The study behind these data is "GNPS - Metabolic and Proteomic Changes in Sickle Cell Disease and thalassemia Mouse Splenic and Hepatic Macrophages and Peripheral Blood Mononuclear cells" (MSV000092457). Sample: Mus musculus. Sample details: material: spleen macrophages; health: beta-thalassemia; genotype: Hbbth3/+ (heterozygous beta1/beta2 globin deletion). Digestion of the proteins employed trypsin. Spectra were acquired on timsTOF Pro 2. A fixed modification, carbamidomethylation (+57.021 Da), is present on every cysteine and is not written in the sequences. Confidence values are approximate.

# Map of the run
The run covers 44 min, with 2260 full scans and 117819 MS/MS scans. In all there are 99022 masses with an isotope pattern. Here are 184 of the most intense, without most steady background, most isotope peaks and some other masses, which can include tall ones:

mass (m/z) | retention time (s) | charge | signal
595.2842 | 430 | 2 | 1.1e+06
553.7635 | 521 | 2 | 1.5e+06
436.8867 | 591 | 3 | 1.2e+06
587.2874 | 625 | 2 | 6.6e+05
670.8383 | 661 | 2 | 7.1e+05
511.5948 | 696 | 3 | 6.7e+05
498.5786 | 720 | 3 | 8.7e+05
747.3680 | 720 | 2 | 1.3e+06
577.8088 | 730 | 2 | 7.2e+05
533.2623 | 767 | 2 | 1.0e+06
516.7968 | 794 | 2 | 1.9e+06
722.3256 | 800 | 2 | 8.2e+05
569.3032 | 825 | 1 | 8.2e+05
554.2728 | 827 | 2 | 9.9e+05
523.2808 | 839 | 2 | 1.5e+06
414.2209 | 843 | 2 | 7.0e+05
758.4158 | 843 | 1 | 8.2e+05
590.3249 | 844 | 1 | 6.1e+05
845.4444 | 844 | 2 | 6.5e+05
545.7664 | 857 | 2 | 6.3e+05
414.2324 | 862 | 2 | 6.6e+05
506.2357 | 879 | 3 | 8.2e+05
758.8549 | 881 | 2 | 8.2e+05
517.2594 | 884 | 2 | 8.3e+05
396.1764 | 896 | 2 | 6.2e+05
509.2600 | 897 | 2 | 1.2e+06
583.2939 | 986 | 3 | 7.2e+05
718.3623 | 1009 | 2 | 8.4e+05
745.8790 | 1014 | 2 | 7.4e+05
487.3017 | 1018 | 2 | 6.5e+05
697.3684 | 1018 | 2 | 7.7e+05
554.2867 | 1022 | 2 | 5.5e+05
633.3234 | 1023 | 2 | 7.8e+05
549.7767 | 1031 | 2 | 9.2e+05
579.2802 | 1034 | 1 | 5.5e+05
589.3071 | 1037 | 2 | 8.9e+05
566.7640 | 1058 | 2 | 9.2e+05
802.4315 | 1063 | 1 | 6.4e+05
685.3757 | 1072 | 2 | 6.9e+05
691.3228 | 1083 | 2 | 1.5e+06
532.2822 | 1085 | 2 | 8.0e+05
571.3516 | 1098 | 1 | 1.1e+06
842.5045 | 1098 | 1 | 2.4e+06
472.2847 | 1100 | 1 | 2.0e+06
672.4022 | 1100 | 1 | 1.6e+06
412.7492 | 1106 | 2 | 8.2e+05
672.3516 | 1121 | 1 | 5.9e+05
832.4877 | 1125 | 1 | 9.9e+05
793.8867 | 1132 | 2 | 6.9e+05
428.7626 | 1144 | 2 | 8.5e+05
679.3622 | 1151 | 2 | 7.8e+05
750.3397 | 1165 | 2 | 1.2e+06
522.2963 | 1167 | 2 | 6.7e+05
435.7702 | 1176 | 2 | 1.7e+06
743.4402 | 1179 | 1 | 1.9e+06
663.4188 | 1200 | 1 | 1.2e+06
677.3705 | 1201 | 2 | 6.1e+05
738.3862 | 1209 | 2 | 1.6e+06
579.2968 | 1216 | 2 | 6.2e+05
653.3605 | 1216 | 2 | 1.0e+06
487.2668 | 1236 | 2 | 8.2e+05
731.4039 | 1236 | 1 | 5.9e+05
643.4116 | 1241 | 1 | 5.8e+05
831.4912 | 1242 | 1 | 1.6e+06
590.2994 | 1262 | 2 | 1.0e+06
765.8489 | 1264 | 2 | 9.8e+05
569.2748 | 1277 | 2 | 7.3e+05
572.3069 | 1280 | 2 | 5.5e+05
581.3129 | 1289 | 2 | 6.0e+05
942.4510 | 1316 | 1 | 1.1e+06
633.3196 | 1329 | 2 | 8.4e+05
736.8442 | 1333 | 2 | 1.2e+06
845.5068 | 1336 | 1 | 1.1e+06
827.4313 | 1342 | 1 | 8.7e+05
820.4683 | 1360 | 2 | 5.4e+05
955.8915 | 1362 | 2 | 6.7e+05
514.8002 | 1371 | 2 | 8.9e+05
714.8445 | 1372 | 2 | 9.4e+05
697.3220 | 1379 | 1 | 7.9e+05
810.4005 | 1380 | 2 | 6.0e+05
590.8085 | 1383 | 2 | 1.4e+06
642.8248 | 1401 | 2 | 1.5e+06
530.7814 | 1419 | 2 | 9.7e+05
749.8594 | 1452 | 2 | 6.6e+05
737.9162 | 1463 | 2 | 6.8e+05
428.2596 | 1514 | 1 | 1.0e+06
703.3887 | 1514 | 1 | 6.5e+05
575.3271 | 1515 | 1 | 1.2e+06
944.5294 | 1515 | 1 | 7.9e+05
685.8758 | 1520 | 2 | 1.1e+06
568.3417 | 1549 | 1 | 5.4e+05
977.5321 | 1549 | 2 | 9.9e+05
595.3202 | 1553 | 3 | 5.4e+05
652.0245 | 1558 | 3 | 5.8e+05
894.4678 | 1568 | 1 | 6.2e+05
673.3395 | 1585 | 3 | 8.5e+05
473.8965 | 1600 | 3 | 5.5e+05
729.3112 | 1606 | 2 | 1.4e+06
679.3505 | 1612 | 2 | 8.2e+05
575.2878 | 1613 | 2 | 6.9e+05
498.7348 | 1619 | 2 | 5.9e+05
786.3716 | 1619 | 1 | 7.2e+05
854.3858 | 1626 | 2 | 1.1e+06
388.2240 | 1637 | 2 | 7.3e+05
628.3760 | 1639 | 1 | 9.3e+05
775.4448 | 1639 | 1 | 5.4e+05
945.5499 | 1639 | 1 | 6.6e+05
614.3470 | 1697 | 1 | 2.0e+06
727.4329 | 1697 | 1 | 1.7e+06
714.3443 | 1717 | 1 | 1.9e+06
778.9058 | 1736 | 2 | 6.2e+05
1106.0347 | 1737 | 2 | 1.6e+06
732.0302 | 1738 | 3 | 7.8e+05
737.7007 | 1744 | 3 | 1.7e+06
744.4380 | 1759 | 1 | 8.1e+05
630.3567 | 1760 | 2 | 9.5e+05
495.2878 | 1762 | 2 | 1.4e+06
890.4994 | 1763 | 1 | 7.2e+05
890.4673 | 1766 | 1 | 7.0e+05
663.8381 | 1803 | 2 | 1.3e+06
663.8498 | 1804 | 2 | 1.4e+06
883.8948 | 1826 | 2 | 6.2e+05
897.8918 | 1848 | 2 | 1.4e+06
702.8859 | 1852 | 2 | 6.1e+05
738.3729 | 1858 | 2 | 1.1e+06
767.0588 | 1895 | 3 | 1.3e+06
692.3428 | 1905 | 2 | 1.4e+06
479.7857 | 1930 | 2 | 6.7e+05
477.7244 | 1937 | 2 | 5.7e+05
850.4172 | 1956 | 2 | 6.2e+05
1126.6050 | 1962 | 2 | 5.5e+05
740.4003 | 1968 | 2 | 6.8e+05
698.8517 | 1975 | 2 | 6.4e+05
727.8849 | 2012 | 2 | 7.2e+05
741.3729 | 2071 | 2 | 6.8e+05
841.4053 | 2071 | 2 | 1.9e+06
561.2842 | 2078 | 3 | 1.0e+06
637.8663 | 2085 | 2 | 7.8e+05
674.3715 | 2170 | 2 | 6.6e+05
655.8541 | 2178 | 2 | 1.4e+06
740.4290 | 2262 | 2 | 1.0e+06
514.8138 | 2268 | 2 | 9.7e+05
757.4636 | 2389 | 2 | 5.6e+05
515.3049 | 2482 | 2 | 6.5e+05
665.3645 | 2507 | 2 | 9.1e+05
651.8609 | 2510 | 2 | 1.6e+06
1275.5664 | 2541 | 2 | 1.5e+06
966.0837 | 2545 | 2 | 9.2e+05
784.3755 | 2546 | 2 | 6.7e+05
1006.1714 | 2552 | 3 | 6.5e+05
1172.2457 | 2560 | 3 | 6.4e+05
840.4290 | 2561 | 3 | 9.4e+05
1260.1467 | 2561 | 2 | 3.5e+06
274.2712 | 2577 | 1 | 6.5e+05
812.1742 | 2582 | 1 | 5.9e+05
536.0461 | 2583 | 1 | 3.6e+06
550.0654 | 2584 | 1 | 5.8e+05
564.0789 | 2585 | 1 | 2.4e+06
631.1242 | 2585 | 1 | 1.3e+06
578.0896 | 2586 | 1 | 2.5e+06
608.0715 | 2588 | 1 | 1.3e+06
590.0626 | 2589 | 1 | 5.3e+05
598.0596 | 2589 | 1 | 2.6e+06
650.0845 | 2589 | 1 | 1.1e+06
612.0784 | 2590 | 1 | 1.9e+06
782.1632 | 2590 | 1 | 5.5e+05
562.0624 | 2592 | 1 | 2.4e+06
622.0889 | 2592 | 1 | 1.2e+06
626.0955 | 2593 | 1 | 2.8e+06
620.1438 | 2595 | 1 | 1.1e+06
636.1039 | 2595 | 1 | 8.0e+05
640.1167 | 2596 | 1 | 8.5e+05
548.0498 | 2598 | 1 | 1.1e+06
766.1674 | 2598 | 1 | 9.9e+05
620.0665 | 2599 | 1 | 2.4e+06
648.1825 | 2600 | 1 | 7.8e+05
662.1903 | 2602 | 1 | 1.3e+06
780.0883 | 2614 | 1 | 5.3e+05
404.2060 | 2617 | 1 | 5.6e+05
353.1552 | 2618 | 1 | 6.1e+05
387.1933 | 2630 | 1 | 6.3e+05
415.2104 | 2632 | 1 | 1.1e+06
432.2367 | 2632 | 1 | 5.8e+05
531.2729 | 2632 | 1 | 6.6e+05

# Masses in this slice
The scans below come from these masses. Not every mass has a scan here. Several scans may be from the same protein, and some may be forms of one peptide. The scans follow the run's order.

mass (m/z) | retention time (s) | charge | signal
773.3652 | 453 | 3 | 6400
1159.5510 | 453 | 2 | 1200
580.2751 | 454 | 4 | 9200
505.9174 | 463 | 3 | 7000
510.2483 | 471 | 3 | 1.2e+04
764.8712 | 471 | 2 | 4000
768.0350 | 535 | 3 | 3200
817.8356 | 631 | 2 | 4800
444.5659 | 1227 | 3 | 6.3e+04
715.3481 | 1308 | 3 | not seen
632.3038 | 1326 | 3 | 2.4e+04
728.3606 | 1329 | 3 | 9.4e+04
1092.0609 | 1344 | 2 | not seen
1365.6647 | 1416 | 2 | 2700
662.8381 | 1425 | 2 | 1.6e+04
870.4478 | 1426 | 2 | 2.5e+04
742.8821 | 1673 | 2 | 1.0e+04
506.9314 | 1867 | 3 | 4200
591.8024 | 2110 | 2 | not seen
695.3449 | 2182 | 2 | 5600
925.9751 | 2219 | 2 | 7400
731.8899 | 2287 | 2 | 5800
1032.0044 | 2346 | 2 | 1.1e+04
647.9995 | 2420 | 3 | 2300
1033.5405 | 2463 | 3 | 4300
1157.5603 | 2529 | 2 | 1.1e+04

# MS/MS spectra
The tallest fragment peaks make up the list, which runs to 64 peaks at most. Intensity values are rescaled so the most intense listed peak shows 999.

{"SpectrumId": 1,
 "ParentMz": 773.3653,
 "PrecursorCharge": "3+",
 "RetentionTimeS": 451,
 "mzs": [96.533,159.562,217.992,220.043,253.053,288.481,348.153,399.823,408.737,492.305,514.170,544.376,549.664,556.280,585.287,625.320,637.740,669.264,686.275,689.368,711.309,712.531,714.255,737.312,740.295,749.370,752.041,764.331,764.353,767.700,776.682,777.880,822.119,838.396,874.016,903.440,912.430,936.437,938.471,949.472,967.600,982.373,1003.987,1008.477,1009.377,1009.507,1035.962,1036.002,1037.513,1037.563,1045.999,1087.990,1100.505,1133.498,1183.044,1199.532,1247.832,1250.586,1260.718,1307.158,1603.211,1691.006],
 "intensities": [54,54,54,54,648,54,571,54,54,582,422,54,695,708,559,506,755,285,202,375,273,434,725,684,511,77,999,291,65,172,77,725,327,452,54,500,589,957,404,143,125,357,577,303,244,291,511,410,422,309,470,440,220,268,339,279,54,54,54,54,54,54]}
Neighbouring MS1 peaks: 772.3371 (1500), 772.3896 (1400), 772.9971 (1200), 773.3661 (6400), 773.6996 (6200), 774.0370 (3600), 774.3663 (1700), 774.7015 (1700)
Peptide matches:
#1 TM[Oxidation]VVHEKQDDLGKGGNEESTK: 90%
Peak identities: 936.437: y17^2+ | 777.880: b14^2+ | 348.153: b3 | 1035.962: b19^2+ | 1199.532: b10 | 1100.505: y20-NH3^2+ | 767.700: p-NH3^3+ | 949.472: y9 | 749.370: b13^2+ | 764.353: y7

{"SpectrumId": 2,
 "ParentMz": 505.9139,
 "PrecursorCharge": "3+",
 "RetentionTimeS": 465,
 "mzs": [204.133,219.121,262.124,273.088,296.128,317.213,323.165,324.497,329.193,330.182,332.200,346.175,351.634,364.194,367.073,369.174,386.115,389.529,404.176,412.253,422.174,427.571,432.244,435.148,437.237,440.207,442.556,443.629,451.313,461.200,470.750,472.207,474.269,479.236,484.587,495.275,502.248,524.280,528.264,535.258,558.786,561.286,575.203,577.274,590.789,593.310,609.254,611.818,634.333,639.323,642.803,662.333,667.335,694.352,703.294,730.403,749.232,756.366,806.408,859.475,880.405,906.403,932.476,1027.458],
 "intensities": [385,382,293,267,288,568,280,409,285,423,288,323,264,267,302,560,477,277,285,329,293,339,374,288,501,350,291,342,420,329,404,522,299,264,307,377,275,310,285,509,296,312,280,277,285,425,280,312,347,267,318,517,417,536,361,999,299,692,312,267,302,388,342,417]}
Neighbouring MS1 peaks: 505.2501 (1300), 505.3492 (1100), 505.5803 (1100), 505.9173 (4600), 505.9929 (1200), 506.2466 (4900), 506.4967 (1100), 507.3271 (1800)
Peptide matches:
#1 TM[Oxidation]VVHEKQDDLGK: 90%
Peak identities: 317.213: y3 | 535.258: y9^2+ | 204.133: y2 | 432.244: y4 | 634.333: y11^2+ | 932.476: y8 | 484.587: p-CH4SO^3+

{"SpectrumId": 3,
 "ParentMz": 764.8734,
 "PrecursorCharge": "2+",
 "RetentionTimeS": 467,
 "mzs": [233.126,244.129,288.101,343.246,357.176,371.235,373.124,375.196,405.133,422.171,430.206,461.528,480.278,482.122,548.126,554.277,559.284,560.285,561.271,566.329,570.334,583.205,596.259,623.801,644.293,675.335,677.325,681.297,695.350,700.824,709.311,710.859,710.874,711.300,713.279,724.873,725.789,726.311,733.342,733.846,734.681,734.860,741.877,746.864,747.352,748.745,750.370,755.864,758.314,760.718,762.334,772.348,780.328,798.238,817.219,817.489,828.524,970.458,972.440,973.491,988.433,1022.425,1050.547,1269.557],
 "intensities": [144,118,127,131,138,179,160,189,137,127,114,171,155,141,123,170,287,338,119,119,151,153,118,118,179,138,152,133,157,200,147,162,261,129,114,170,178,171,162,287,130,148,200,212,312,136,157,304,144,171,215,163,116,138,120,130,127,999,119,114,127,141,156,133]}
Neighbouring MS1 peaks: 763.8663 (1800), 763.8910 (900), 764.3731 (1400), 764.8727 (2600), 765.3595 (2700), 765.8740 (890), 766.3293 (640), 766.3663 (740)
Peptide matches:
#1 ITRPGNTDDPSGGNK: 60%
Peak identities: 970.458: b9 | 755.864: p-H2O^2+ | 559.284: y6 | 375.196: y4 | 371.235: b3 | 343.246: a3 | 244.129: y2-NH3

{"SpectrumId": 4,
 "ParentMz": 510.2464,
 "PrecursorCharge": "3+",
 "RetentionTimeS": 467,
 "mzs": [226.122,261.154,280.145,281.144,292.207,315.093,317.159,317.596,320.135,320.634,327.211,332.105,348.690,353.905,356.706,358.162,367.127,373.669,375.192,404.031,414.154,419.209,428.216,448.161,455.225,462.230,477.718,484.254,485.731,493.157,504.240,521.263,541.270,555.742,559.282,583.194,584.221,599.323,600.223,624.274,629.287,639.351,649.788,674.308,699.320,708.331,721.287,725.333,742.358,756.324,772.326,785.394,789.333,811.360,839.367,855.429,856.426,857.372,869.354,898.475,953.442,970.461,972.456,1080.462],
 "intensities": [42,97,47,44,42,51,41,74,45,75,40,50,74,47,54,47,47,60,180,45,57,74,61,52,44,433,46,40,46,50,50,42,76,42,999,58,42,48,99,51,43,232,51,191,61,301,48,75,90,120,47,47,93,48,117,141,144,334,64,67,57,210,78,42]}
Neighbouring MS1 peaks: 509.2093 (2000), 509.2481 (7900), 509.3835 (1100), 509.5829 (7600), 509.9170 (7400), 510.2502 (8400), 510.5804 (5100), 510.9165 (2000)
Peptide matches:
#1 ITRPGNTDDPSGGNK: 99%
Peak identities: 559.282: y6 | 462.230: y5 | 708.331: y14^2+ | 639.351: b6 | 970.461: b9 | 674.308: y7 | 375.192: y4 | 856.426: b8 isotope | 855.429: b8 | 600.223: internal-PGNTDD | 261.154: y2 | 789.333: y8 | 541.270: y6-H2O | 419.209: b8-H2O^2+ | 428.216: b8^2+ | 699.320: y14-H2O^2+ | 953.442: b9-NH3 | 504.240: p-H2O^3+ | 332.105: internal-TDD | 280.145: y6^2+ | 485.731: b9^2+

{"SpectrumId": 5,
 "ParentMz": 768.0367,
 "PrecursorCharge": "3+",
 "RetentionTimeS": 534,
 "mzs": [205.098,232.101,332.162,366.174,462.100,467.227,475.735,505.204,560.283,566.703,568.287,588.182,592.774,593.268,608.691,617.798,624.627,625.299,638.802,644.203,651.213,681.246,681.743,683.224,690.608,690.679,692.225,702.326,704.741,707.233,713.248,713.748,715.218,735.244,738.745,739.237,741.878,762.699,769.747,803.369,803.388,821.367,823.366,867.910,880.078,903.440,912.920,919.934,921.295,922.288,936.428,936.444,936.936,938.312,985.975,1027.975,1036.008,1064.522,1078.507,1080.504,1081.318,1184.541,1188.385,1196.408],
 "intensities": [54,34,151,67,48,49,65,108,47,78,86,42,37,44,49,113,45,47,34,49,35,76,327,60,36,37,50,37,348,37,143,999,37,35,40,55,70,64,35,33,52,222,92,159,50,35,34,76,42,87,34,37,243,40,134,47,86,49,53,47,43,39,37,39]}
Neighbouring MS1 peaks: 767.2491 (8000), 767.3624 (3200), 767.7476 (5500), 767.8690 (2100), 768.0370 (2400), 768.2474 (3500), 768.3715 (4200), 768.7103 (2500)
Compared with scan 1, the neutral mass is about 15.99 Da lighter. Shared peaks include that scan's y17^2+. Moved by the same mass, divided by the ion's charge: that scan's b3 to 332.162, b19^2+ to 1027.975.
Peptide matches:
#1 TMVVHEKQDDLGKGGNEESTK: 99%
Peak identities: 821.367: y8 | 867.910: y16^2+ | 332.162: b3 | 985.975: y18^2+ | 617.798: y12^2+ | 568.287: b5 | 919.934: b17^2+ | 366.174: internal-VHE | 205.098: a2 | 1078.507: b20^2+ | 803.388: y15^2+ | 1027.975: b19^2+ | 560.283: y11^2+ | 593.268: y5 | 936.444: y17^2+

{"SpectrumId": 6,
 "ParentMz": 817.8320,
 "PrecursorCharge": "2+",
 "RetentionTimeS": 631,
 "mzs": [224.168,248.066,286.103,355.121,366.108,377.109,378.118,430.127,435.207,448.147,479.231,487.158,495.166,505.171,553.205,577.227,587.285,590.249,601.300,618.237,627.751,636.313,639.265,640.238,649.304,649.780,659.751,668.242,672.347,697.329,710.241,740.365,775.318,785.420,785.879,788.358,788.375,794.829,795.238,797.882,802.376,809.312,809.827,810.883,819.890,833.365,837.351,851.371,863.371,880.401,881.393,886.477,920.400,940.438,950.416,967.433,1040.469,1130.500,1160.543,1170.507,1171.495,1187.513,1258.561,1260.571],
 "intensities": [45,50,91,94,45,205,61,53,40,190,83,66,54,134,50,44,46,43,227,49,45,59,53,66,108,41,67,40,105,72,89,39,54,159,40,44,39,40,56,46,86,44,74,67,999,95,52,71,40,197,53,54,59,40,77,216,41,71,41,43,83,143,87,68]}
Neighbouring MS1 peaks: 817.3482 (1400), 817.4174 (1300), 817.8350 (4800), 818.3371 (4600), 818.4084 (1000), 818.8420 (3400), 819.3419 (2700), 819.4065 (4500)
Peptide matches:
#1 GCETGQGAAGECQGPR: 30%
Peak identities: 448.147: b4 | 1187.513: y12 | 505.171: b5 | 1130.500: y11 | 487.158: b5-H2O | 809.312: p-NH3^2+ | 1170.507: y12-NH3

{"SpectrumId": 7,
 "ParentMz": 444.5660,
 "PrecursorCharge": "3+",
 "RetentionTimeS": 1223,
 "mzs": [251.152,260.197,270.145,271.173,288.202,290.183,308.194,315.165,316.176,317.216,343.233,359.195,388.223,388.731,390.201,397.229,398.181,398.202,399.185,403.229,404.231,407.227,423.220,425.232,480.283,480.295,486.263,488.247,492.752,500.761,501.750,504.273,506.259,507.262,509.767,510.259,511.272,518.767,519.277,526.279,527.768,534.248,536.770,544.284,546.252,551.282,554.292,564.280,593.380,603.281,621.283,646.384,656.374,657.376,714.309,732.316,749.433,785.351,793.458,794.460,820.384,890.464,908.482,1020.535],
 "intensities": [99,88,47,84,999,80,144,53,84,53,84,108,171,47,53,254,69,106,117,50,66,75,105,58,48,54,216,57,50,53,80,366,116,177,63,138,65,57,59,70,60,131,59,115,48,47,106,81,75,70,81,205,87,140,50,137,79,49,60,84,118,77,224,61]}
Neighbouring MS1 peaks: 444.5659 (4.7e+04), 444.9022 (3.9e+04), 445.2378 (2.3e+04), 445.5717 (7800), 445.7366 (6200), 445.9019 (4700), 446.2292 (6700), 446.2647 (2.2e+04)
Peptide matches:
#1 EFLPKEGNSTLP: 90%
Peak identities: 423.220: y8^2+ | 501.750: b9^2+ | 519.277: y10-H2O^2+ | 390.201: b3 | 492.752: b9-H2O^2+

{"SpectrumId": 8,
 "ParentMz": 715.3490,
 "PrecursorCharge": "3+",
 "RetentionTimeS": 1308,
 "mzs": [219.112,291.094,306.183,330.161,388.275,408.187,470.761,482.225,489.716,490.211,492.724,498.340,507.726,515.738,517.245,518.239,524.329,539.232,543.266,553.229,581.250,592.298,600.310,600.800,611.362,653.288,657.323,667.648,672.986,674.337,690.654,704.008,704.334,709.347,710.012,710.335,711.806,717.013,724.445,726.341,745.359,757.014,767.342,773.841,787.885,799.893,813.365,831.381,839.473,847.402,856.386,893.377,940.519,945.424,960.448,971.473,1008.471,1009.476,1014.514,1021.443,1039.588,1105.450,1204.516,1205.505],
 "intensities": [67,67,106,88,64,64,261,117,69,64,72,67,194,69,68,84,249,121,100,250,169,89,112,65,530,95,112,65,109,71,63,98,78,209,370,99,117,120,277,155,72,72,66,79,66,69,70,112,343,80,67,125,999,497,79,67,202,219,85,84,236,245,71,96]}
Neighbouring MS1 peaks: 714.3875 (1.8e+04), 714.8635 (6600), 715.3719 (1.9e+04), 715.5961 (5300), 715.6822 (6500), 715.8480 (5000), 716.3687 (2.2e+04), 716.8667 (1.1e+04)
Peptide matches:
#1 KPTDGASSSNCVTDISHLVR: 99%
Peak identities: 940.519: y8 | 611.362: y5 | 945.424: b10 | 839.473: y7 | 724.445: y6 | 470.761: y8^2+ | 553.229: b11^2+ | 524.329: y4 | 1105.450: b11 | 1039.588: y9 | 709.347: p-H2O^3+ | 1008.471: y19^2+ | 726.341: b8-H2O | 482.225: b5-NH3 | 657.323: b7 | 831.381: b9 | 600.310: y10^2+ | 306.183: y5^2+ | 653.288: b13^2+ | 1204.516: b12 | 813.365: b9-H2O | 787.885: y14^2+ | 767.342: b15^2+

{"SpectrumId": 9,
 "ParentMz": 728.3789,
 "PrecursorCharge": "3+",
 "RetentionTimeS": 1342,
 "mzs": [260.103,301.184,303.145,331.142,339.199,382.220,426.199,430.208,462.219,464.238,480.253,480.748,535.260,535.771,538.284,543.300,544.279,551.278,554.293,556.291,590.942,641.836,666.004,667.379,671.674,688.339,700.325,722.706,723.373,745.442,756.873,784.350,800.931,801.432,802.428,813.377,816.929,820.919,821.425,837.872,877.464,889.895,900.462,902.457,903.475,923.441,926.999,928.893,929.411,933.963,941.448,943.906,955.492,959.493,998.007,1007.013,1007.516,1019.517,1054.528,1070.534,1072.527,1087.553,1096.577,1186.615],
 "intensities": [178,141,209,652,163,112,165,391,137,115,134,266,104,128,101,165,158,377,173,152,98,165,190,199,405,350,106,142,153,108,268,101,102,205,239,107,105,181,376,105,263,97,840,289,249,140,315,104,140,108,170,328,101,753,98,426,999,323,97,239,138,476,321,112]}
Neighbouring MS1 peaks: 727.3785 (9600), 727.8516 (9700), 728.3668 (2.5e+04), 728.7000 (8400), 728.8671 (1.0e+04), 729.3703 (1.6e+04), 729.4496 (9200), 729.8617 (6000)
Peptide matches:
#1 AVCVLKGDGPVQGTIHFEQK: 99%
Peak identities: 1007.516: y18^2+ isotope | 900.462: b9 | 959.493: y8 | 331.142: b3 | 1087.553: y9 | 1007.013: y18^2+ | 671.674: y18^3+ | 430.208: b4 | 551.278: y4 | 688.339: y5 | 1096.577: b11 | 926.999: y17^2+ | 902.457: y7 | 756.873: y14^2+ | 877.464: y16^2+ | 1070.534: y9-NH3 | 303.145: a3 | 801.432: y6 | 820.919: y15^2+ | 260.103: internal-VC | 543.300: b5 | 544.279: y9^2+ | 722.706: p-NH3^3+ | 480.253: y8^2+ | 535.771: y9-NH3^2+ | 1186.615: y10 | 816.929: b16^2+ | 998.007: y18-H2O^2+

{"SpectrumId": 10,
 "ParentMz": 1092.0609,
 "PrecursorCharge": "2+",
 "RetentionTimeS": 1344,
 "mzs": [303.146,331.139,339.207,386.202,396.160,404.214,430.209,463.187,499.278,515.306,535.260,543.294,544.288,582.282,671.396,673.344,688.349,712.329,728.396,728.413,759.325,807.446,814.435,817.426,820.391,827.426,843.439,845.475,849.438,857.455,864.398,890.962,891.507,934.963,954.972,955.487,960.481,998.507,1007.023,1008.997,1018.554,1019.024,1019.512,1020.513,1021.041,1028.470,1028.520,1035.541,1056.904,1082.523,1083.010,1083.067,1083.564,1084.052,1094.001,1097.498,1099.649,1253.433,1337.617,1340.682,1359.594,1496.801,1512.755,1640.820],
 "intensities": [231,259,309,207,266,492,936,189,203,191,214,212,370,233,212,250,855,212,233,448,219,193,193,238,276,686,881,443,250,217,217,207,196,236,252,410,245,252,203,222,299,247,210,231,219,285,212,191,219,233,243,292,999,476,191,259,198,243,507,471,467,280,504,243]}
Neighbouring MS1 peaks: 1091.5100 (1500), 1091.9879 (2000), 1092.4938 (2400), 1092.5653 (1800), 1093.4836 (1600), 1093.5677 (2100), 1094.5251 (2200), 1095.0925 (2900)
The same neutral mass as scan 9, at another charge and at about the same time. Shared peaks include scan 9's b3, b4, b5, y5 and y18^2+.
Peptide matches:
#1 AVCVLKGDGPVQGTIHFEQK: 99%
Peak identities: 1083.564: p-NH3^2+ | 430.209: b4 | 843.439: b8 | 688.349: y5 | 1512.755: y14 | 404.214: y3 | 1340.682: y12 | 728.413: b7 | 1083.067: p-H2O^2+ | 331.139: b3 | 954.972: b18^2+ | 998.507: y18-NH3^2+ | 1019.024: b19^2+ | 1640.820: y15 | 303.146: a3 | 543.294: b5 | 671.396: b6 | 386.202: y3-H2O | 1007.023: y18^2+

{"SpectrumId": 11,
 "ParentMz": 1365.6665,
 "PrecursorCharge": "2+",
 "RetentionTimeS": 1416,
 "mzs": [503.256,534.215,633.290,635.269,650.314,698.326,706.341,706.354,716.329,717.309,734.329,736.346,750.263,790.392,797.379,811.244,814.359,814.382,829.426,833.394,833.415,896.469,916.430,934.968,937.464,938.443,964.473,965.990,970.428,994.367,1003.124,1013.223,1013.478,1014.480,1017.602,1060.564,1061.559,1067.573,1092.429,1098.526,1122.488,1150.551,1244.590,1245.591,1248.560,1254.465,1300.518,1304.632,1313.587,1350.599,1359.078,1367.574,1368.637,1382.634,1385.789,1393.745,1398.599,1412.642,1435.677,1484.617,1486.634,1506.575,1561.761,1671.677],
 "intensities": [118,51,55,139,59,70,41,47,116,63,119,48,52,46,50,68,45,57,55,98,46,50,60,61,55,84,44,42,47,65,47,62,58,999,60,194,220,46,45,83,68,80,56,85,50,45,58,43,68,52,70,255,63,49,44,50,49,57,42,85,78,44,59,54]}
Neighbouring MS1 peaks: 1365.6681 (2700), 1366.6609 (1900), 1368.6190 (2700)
Peptide matches: unidentified

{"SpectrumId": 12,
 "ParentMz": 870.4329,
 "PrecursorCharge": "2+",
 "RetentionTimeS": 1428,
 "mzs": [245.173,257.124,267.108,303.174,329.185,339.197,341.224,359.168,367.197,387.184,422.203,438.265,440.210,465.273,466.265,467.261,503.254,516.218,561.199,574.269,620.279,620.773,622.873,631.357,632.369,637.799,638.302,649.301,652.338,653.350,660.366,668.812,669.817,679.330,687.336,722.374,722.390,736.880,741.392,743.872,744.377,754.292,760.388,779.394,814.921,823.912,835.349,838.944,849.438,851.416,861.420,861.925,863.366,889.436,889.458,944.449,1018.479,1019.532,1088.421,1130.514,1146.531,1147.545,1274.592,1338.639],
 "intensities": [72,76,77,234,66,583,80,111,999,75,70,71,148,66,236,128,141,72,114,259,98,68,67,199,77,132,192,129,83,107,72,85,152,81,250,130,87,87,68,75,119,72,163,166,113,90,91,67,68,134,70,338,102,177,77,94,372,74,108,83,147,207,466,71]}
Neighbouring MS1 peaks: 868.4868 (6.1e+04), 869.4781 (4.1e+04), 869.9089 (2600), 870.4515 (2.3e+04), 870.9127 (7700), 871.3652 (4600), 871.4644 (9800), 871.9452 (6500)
Peptide matches:
#1 [Glu->pyro-Glu]-EAALVQQEEEKAEQR: 90%
Peak identities: 367.197: b4 | 1274.592: y10 | 1018.479: y8 | 861.925: p-NH3^2+ | 687.336: y11^2+ | 466.265: b5 | 303.174: y2 | 1147.545: y9 isotope | 631.357: y5 | 638.302: y10^2+ isotope | 889.436: y7 | 779.394: y13^2+ | 760.388: y6 | 1146.531: y9 | 503.254: y4 | 851.416: b8 | 637.799: y10^2+ | 744.377: y12^2+ isotope | 814.921: y14^2+ | 722.390: b7 | 257.124: internal-QQ | 743.872: y12^2+ | 387.184: internal-EEK | 861.420: p-H2O^2+

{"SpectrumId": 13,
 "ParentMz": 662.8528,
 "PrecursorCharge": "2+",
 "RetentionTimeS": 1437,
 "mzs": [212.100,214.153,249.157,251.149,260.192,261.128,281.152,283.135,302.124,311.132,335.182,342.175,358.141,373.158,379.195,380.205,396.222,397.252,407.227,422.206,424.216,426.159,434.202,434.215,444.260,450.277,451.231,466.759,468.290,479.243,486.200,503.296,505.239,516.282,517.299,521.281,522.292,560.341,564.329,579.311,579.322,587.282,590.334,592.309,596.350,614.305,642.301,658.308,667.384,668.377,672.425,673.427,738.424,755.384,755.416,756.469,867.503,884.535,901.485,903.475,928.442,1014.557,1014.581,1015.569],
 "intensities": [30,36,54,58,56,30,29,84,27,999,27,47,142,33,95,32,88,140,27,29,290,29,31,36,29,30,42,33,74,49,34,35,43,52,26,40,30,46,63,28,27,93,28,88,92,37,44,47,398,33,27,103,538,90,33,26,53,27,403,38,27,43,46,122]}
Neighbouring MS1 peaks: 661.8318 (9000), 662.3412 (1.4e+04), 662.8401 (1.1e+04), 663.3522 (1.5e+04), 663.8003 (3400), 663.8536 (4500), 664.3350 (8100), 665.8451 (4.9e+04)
Peptide matches:
#1 [Glu->pyro-Glu]-EAQLYAAQAHLK: 75%
Peak identities: 311.132: b3 | 738.424: y7 | 901.485: y8 | 667.384: y6 | 424.216: b4 | 397.252: y3 | 587.282: b5 | 596.350: y5 | 396.222: a4 | 283.135: a3 | 468.290: y4 | 251.149: internal-HL | 260.192: y2 | 342.175: internal-AAQA | 658.308: b6 | 1014.581: y9 | 434.202: internal-YAAQ | 450.277: y4-H2O | 579.322: y5-NH3 | 928.442: b9

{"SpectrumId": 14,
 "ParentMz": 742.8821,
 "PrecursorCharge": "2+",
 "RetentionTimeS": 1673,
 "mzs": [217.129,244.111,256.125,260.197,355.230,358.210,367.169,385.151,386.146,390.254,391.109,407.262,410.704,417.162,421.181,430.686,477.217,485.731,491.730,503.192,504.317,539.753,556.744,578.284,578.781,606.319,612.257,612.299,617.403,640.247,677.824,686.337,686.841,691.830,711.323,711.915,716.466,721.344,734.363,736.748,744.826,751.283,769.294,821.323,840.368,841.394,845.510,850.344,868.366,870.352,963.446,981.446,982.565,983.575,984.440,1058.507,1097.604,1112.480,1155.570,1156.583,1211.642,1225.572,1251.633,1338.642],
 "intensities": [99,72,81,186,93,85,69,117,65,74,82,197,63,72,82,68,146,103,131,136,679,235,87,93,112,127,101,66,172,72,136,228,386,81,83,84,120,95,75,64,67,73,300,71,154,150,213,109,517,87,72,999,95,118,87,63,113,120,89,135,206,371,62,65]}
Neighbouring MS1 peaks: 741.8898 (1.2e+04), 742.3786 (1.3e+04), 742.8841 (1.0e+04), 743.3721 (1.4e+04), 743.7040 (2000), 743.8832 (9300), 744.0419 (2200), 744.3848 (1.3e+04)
Peptide matches:
#1 LCNDHEVLPFIK: 99%
Peak identities: 981.446: b8 | 504.317: y4 | 868.366: b7 | 1225.572: b10 | 769.294: b6 | 539.753: b9^2+ | 686.337: y11^2+ | 845.510: y7 | 1211.642: y10 | 407.262: y3 | 260.197: y2 | 617.403: y5 | 840.368: a7 | 677.824: y11-NH3^2+ | 503.192: b4 | 606.319: y10^2+ | 716.466: y6 | 385.151: b6^2+ | 1097.604: y9 | 850.344: b7-H2O | 612.257: a5 | 982.565: y8 | 358.210: internal-LPF | 734.363: p-NH3^2+ | 751.283: b6-H2O | 640.247: b5 | 963.446: b8-H2O | 1338.642: b11

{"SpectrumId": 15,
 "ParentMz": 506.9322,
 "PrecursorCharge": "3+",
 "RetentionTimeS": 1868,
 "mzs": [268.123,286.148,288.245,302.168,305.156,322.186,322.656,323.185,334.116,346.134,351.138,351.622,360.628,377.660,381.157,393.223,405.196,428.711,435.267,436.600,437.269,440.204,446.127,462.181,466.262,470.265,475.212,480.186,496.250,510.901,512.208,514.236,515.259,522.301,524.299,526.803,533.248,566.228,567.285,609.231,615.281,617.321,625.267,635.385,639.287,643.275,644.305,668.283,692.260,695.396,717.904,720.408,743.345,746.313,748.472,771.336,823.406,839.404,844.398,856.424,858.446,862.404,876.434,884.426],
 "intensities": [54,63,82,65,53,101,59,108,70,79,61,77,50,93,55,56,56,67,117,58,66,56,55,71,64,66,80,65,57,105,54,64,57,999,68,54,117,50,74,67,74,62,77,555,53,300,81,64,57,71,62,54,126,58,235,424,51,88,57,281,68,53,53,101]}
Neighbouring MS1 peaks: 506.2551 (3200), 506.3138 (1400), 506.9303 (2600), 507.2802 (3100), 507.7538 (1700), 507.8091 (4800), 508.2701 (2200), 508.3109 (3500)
Peptide matches:
#1 NNREEQIISLFR: 99%
Peak identities: 522.301: y4 | 635.385: y5 | 771.336: b6 | 643.275: b5 | 856.424: a7 | 748.472: y6 | 743.345: a6 | 435.267: y3 | 322.186: y2 | 884.426: b7 | 377.660: b6-NH3^2+ | 625.267: b5-H2O | 615.281: a5 | 514.236: b4 | 286.148: internal-RE | 305.156: y2-NH3

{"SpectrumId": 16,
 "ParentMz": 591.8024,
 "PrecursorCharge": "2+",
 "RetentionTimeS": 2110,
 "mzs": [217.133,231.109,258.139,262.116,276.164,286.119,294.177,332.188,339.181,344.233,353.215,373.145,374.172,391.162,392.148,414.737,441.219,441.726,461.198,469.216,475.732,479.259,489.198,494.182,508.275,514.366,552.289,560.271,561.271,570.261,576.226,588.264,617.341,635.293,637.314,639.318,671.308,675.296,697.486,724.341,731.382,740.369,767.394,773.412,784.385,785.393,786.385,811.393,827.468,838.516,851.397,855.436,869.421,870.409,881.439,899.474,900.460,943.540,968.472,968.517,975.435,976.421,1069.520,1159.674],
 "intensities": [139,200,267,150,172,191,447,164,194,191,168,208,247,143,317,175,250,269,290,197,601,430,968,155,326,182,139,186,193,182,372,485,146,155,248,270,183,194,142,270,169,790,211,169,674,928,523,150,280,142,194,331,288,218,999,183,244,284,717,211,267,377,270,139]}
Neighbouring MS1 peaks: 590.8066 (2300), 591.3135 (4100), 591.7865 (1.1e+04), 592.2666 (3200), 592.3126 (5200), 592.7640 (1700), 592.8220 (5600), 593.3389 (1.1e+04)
Peptide matches:
#1 LTSPFEDVFK: 99%
Peak identities: 881.439: y7 | 489.198: internal-PFED | 968.472: y8 | 784.385: y6 | 475.732: y8-H2O^2+ | 588.264: internal-PFEDV | 294.177: y2 | 508.275: y4 | 461.198: internal-SPFE | 1069.520: y9 | 441.219: y7^2+ | 637.314: y5 | 374.172: internal-PFE

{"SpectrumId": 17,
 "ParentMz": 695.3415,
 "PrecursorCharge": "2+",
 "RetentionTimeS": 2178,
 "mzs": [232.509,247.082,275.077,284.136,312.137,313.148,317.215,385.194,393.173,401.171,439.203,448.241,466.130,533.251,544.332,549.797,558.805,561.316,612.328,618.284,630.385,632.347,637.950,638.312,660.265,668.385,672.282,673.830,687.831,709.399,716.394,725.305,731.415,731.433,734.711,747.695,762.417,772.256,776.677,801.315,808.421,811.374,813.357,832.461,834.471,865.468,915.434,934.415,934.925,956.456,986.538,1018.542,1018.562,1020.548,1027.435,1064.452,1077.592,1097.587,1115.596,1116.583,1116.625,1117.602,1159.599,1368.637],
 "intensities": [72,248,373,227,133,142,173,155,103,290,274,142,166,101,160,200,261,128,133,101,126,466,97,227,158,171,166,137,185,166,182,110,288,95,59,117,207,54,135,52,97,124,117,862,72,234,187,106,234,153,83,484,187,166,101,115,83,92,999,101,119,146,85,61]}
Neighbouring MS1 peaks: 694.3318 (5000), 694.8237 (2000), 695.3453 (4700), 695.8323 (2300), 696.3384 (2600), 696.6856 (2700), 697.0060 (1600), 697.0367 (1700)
Peptide matches:
#1 NCPWTVALWSR: 99%
Peak identities: 1115.596: y9 | 832.461: y7 | 1018.542: y8 | 632.347: y5 | 275.077: b2 | 731.415: y6 | 247.082: a2 | 638.312: y10^2+ | 561.316: y4 | 1097.587: y9-H2O

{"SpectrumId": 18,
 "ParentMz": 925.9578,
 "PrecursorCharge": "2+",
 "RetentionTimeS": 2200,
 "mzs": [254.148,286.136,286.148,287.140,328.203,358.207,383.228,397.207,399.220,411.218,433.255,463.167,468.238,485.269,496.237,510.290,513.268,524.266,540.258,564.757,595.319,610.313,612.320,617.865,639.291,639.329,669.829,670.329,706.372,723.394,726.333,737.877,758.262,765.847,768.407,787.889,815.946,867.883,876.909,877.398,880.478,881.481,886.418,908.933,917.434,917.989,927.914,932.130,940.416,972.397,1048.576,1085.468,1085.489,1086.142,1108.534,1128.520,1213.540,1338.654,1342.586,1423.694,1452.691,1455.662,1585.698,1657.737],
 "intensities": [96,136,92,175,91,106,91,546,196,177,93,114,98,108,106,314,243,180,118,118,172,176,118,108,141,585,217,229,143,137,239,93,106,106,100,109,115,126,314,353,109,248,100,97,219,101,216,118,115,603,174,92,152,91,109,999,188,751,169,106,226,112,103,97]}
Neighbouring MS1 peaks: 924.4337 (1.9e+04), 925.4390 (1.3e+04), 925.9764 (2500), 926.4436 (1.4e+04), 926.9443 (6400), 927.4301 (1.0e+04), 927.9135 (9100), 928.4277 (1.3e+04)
Peptide matches:
#1 ADVLNPLPECFYAVSR: 90%
Peak identities: 1128.520: y9 | 1338.654: y11 | 513.268: b5 | 670.329: y11^2+ isotope | 1452.691: y12 | 917.434: p-NH3^2+ | 669.829: y11^2+ | 399.220: b4 | 610.313: b6 | 595.319: y5 | 706.372: b7-NH3 | 723.394: b7 | 286.136: b3 | 564.757: y9^2+ | 485.269: a5 | 496.237: b5-NH3

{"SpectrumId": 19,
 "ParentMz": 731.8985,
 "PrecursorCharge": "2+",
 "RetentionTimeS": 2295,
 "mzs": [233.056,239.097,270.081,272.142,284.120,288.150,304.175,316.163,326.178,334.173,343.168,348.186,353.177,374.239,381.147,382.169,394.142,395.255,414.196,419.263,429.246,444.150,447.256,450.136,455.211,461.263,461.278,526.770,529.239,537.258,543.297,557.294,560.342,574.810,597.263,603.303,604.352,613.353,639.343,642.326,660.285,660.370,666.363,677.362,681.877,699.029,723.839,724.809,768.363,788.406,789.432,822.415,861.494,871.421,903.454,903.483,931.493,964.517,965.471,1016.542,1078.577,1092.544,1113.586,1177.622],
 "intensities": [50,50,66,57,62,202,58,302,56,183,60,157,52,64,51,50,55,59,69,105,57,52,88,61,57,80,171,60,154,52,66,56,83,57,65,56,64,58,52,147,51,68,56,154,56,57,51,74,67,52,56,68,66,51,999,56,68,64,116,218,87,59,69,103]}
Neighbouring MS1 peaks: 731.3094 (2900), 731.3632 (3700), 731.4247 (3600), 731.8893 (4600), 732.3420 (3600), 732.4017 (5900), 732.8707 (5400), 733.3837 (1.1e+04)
Peptide matches:
#1 VSFLIPECGLLSK: 90%
Peak identities: 903.454: y8 | 316.163: b3-H2O | 1016.542: y9 | 334.173: b3 | 677.362: y6 | 419.263: a4 | 447.256: b4 | 560.342: b5 | 374.239: internal-FLI | 429.246: b4-H2O | 444.150: internal-PECG

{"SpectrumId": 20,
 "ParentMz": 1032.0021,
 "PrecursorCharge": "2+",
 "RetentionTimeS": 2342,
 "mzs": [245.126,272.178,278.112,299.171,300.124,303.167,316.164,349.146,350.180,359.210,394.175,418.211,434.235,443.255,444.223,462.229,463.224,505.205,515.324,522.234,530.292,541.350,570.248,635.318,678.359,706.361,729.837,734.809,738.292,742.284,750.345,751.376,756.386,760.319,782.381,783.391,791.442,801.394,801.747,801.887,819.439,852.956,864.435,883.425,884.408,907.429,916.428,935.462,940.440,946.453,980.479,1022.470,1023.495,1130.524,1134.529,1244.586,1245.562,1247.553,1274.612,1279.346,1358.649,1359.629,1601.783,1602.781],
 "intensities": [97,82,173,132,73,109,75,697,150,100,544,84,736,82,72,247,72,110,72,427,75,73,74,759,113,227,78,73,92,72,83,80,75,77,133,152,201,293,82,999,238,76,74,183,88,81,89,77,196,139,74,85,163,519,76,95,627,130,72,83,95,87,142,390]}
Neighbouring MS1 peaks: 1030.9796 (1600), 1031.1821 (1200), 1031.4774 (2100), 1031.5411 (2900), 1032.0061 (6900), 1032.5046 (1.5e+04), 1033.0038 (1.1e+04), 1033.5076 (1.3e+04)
Peptide matches:
#1 AIGGYPFLNGQYFIQCSK: 99%
Peak identities: 635.318: y5 | 394.175: y3 | 1130.524: y9 | 522.234: y4 | 801.394: y13^2+ | 462.229: b5 | 819.439: b8 | 706.361: b7 | 791.442: a8 | 278.112: internal-GGY | 1023.495: p-NH3^2+ | 1601.783: y13 | 782.381: y6 | 299.171: b4 | 678.359: a7 | 505.205: y4-NH3 | 1244.586: y10 | 444.223: b5-H2O

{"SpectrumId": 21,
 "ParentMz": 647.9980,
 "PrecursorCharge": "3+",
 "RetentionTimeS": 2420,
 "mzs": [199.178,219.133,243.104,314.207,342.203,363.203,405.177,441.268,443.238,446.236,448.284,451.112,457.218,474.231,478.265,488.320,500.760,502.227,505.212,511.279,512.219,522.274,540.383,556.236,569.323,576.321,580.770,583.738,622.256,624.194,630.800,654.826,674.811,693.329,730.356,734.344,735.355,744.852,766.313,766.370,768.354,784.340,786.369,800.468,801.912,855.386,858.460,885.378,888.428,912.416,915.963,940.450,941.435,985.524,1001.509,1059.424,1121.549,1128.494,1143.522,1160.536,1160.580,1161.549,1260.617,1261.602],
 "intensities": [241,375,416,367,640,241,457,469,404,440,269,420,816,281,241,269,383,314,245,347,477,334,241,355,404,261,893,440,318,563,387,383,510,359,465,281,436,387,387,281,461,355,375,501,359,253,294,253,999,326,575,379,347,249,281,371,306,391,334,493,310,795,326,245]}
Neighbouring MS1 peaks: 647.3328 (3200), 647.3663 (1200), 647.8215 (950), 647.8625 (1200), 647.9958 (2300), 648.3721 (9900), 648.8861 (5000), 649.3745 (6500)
Peptide matches:
#1 LDIIDLVCLTGQHSTEK: 90%
Peak identities: 580.770: y10^2+ | 342.203: b3 | 1160.536: y10 | 768.354: y7-H2O | 735.355: y13-H2O^2+ | 500.760: y9^2+ | 786.369: y7 | 314.207: a3 | 1143.522: y10-NH3

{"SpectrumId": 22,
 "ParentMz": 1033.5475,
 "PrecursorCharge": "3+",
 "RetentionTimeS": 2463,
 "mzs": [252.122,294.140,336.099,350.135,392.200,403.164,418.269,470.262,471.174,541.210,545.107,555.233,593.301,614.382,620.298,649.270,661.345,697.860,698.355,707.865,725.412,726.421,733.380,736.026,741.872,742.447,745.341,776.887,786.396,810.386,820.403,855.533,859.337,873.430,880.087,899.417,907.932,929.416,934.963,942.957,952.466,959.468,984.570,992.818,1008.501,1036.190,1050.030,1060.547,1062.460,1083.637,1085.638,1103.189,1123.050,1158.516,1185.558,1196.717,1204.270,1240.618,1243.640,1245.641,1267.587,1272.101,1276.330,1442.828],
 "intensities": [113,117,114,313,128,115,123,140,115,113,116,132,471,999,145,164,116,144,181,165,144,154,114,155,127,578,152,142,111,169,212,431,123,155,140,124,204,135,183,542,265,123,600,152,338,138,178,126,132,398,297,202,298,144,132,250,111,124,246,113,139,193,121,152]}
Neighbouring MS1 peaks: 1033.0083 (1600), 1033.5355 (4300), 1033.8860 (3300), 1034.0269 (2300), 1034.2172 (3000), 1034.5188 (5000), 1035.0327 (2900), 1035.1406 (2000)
Peptide matches:
#1 DAHVAVTQYQVLSSASSSALVELQPVTGIK: 90%
Peak identities: 614.382: y6 | 984.570: y9 | 742.447: y7 | 942.957: b19-H2O^2+ | 593.301: b6 | 855.533: y8 | 1083.637: y10 | 1008.501: b20^2+ | 1196.717: y11 | 820.403: b16-H2O^2+ | 907.932: b18-NH3^2+ | 698.355: b13-NH3^2+ | 697.860: b13-H2O^2+ | 725.412: y7-NH3 | 776.887: b15-H2O^2+ | 470.262: internal-VELQ | 741.872: b14-NH3^2+ | 418.269: y4

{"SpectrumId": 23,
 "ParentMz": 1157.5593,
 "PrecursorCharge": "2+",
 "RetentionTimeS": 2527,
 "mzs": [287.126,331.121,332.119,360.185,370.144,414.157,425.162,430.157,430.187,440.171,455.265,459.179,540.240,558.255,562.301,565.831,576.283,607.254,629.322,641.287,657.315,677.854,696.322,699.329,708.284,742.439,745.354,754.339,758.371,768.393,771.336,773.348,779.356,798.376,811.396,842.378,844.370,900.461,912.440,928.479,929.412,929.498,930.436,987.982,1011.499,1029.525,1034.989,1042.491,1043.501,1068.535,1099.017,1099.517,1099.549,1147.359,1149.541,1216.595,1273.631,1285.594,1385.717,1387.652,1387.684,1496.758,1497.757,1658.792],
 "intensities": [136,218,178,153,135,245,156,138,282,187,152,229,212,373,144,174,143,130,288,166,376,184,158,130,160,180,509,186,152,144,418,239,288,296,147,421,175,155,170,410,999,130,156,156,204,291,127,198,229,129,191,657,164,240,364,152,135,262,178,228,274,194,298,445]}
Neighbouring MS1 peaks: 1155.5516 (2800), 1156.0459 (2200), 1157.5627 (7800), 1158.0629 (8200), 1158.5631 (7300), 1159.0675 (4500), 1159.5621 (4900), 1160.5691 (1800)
Peptide matches:
#1 VQDSGAVSALTWGLSAYTCATR: 90%
Peak identities: 929.412: y8 | 1099.517: y10 | 842.378: y7 | 771.336: y6 | 928.479: b10 | 657.315: b7 | 558.255: b6 | 798.376: b9-NH3 | 1029.525: b11 | 629.322: a7 | 430.187: b4 | 1285.594: y11 | 1043.501: y9 isotope | 331.121: internal-QDS | 540.240: b6-H2O | 1011.499: b11-H2O | 1042.491: y9 | 1099.017: y21-H2O^2+ | 1385.717: b14 | 1034.989: y20-H2O^2+

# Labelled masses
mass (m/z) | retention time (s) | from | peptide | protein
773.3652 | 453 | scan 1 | TM[Oxidation]VVHEKQDDLGKGGNEESTK | Sod1
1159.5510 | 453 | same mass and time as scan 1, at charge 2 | TM[Oxidation]VVHEKQDDLGKGGNEESTK | Sod1
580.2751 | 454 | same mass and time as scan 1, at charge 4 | TM[Oxidation]VVHEKQDDLGKGGNEESTK | Sod1
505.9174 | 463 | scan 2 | TM[Oxidation]VVHEKQDDLGK | Sod1
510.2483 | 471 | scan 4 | ITRPGNTDDPSGGNK | Hnrnpll
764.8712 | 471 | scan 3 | ITRPGNTDDPSGGNK (uncertain) | Hnrnpll, if the peptide is right
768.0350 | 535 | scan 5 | TMVVHEKQDDLGKGGNEESTK | Sod1
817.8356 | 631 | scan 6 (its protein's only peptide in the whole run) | GCETGQGAAGECQGPR (only a guess) | Igfn1, if the peptide is right (rests on one peptide)
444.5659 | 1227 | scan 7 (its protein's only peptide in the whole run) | EFLPKEGNSTLP | Ldah (rests on one peptide)
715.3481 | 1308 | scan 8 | KPTDGASSSNCVTDISHLVR | Nasp
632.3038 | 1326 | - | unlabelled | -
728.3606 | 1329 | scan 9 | AVCVLKGDGPVQGTIHFEQK | Sod1
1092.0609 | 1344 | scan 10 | AVCVLKGDGPVQGTIHFEQK | Sod1
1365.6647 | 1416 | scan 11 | unlabelled | -
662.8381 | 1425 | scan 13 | [Glu->pyro-Glu]-EAQLYAAQAHLK (uncertain) | Nasp, if the peptide is right
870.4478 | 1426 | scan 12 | [Glu->pyro-Glu]-EAALVQQEEEKAEQR | Sart3
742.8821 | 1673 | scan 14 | LCNDHEVLPFIK | Hnrnpll
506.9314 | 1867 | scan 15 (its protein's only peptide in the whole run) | NNREEQIISLFR | Lactb2 (rests on one peptide)
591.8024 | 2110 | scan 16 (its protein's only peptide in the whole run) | LTSPFEDVFK | Pola2 (rests on one peptide)
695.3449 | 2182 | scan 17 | NCPWTVALWSR | Sart3
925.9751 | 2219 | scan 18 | ADVLNPLPECFYAVSR | Stap1
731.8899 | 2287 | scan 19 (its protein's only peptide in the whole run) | VSFLIPECGLLSK | Rpp40 (rests on one peptide)
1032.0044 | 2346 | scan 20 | AIGGYPFLNGQYFIQCSK | Napsa
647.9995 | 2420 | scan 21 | LDIIDLVCLTGQHSTEK | Stap1
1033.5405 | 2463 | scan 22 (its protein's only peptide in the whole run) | DAHVAVTQYQVLSSASSSALVELQPVTGIK | Rpusd4 (rests on one peptide)
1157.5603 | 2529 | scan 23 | VQDSGAVSALTWGLSAYTCATR | Slc66a3

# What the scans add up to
- Scans 1, 2, 5, 9 and 10: 3 peptides of Superoxide dismutase [Cu-Zn] (Sod1, P08228). These scans cover residues 5-24 and 117-137 of its 154 residues.
- Scans 4 and 14: 2 peptides of Heterogeneous nuclear ribonucleoprotein L-like (Hnrnpll, Q921F4). These scans cover residues 202-216 and 522-533 of its 591 residues. Scan 3 may belong here too.
- Scans 12 and 17: 2 peptides of Spliceosome associated factor 3, U4/U6 recycling protein (Sart3, Q9JLI8). These scans cover residues 375-385 and 588-602 of its 962 residues.
- Scans 18 and 21: 2 peptides of Signal-transducing adaptor protein 1 (Stap1, Q9JM90). These scans cover residues 69-85 and 171-186 of its 297 residues.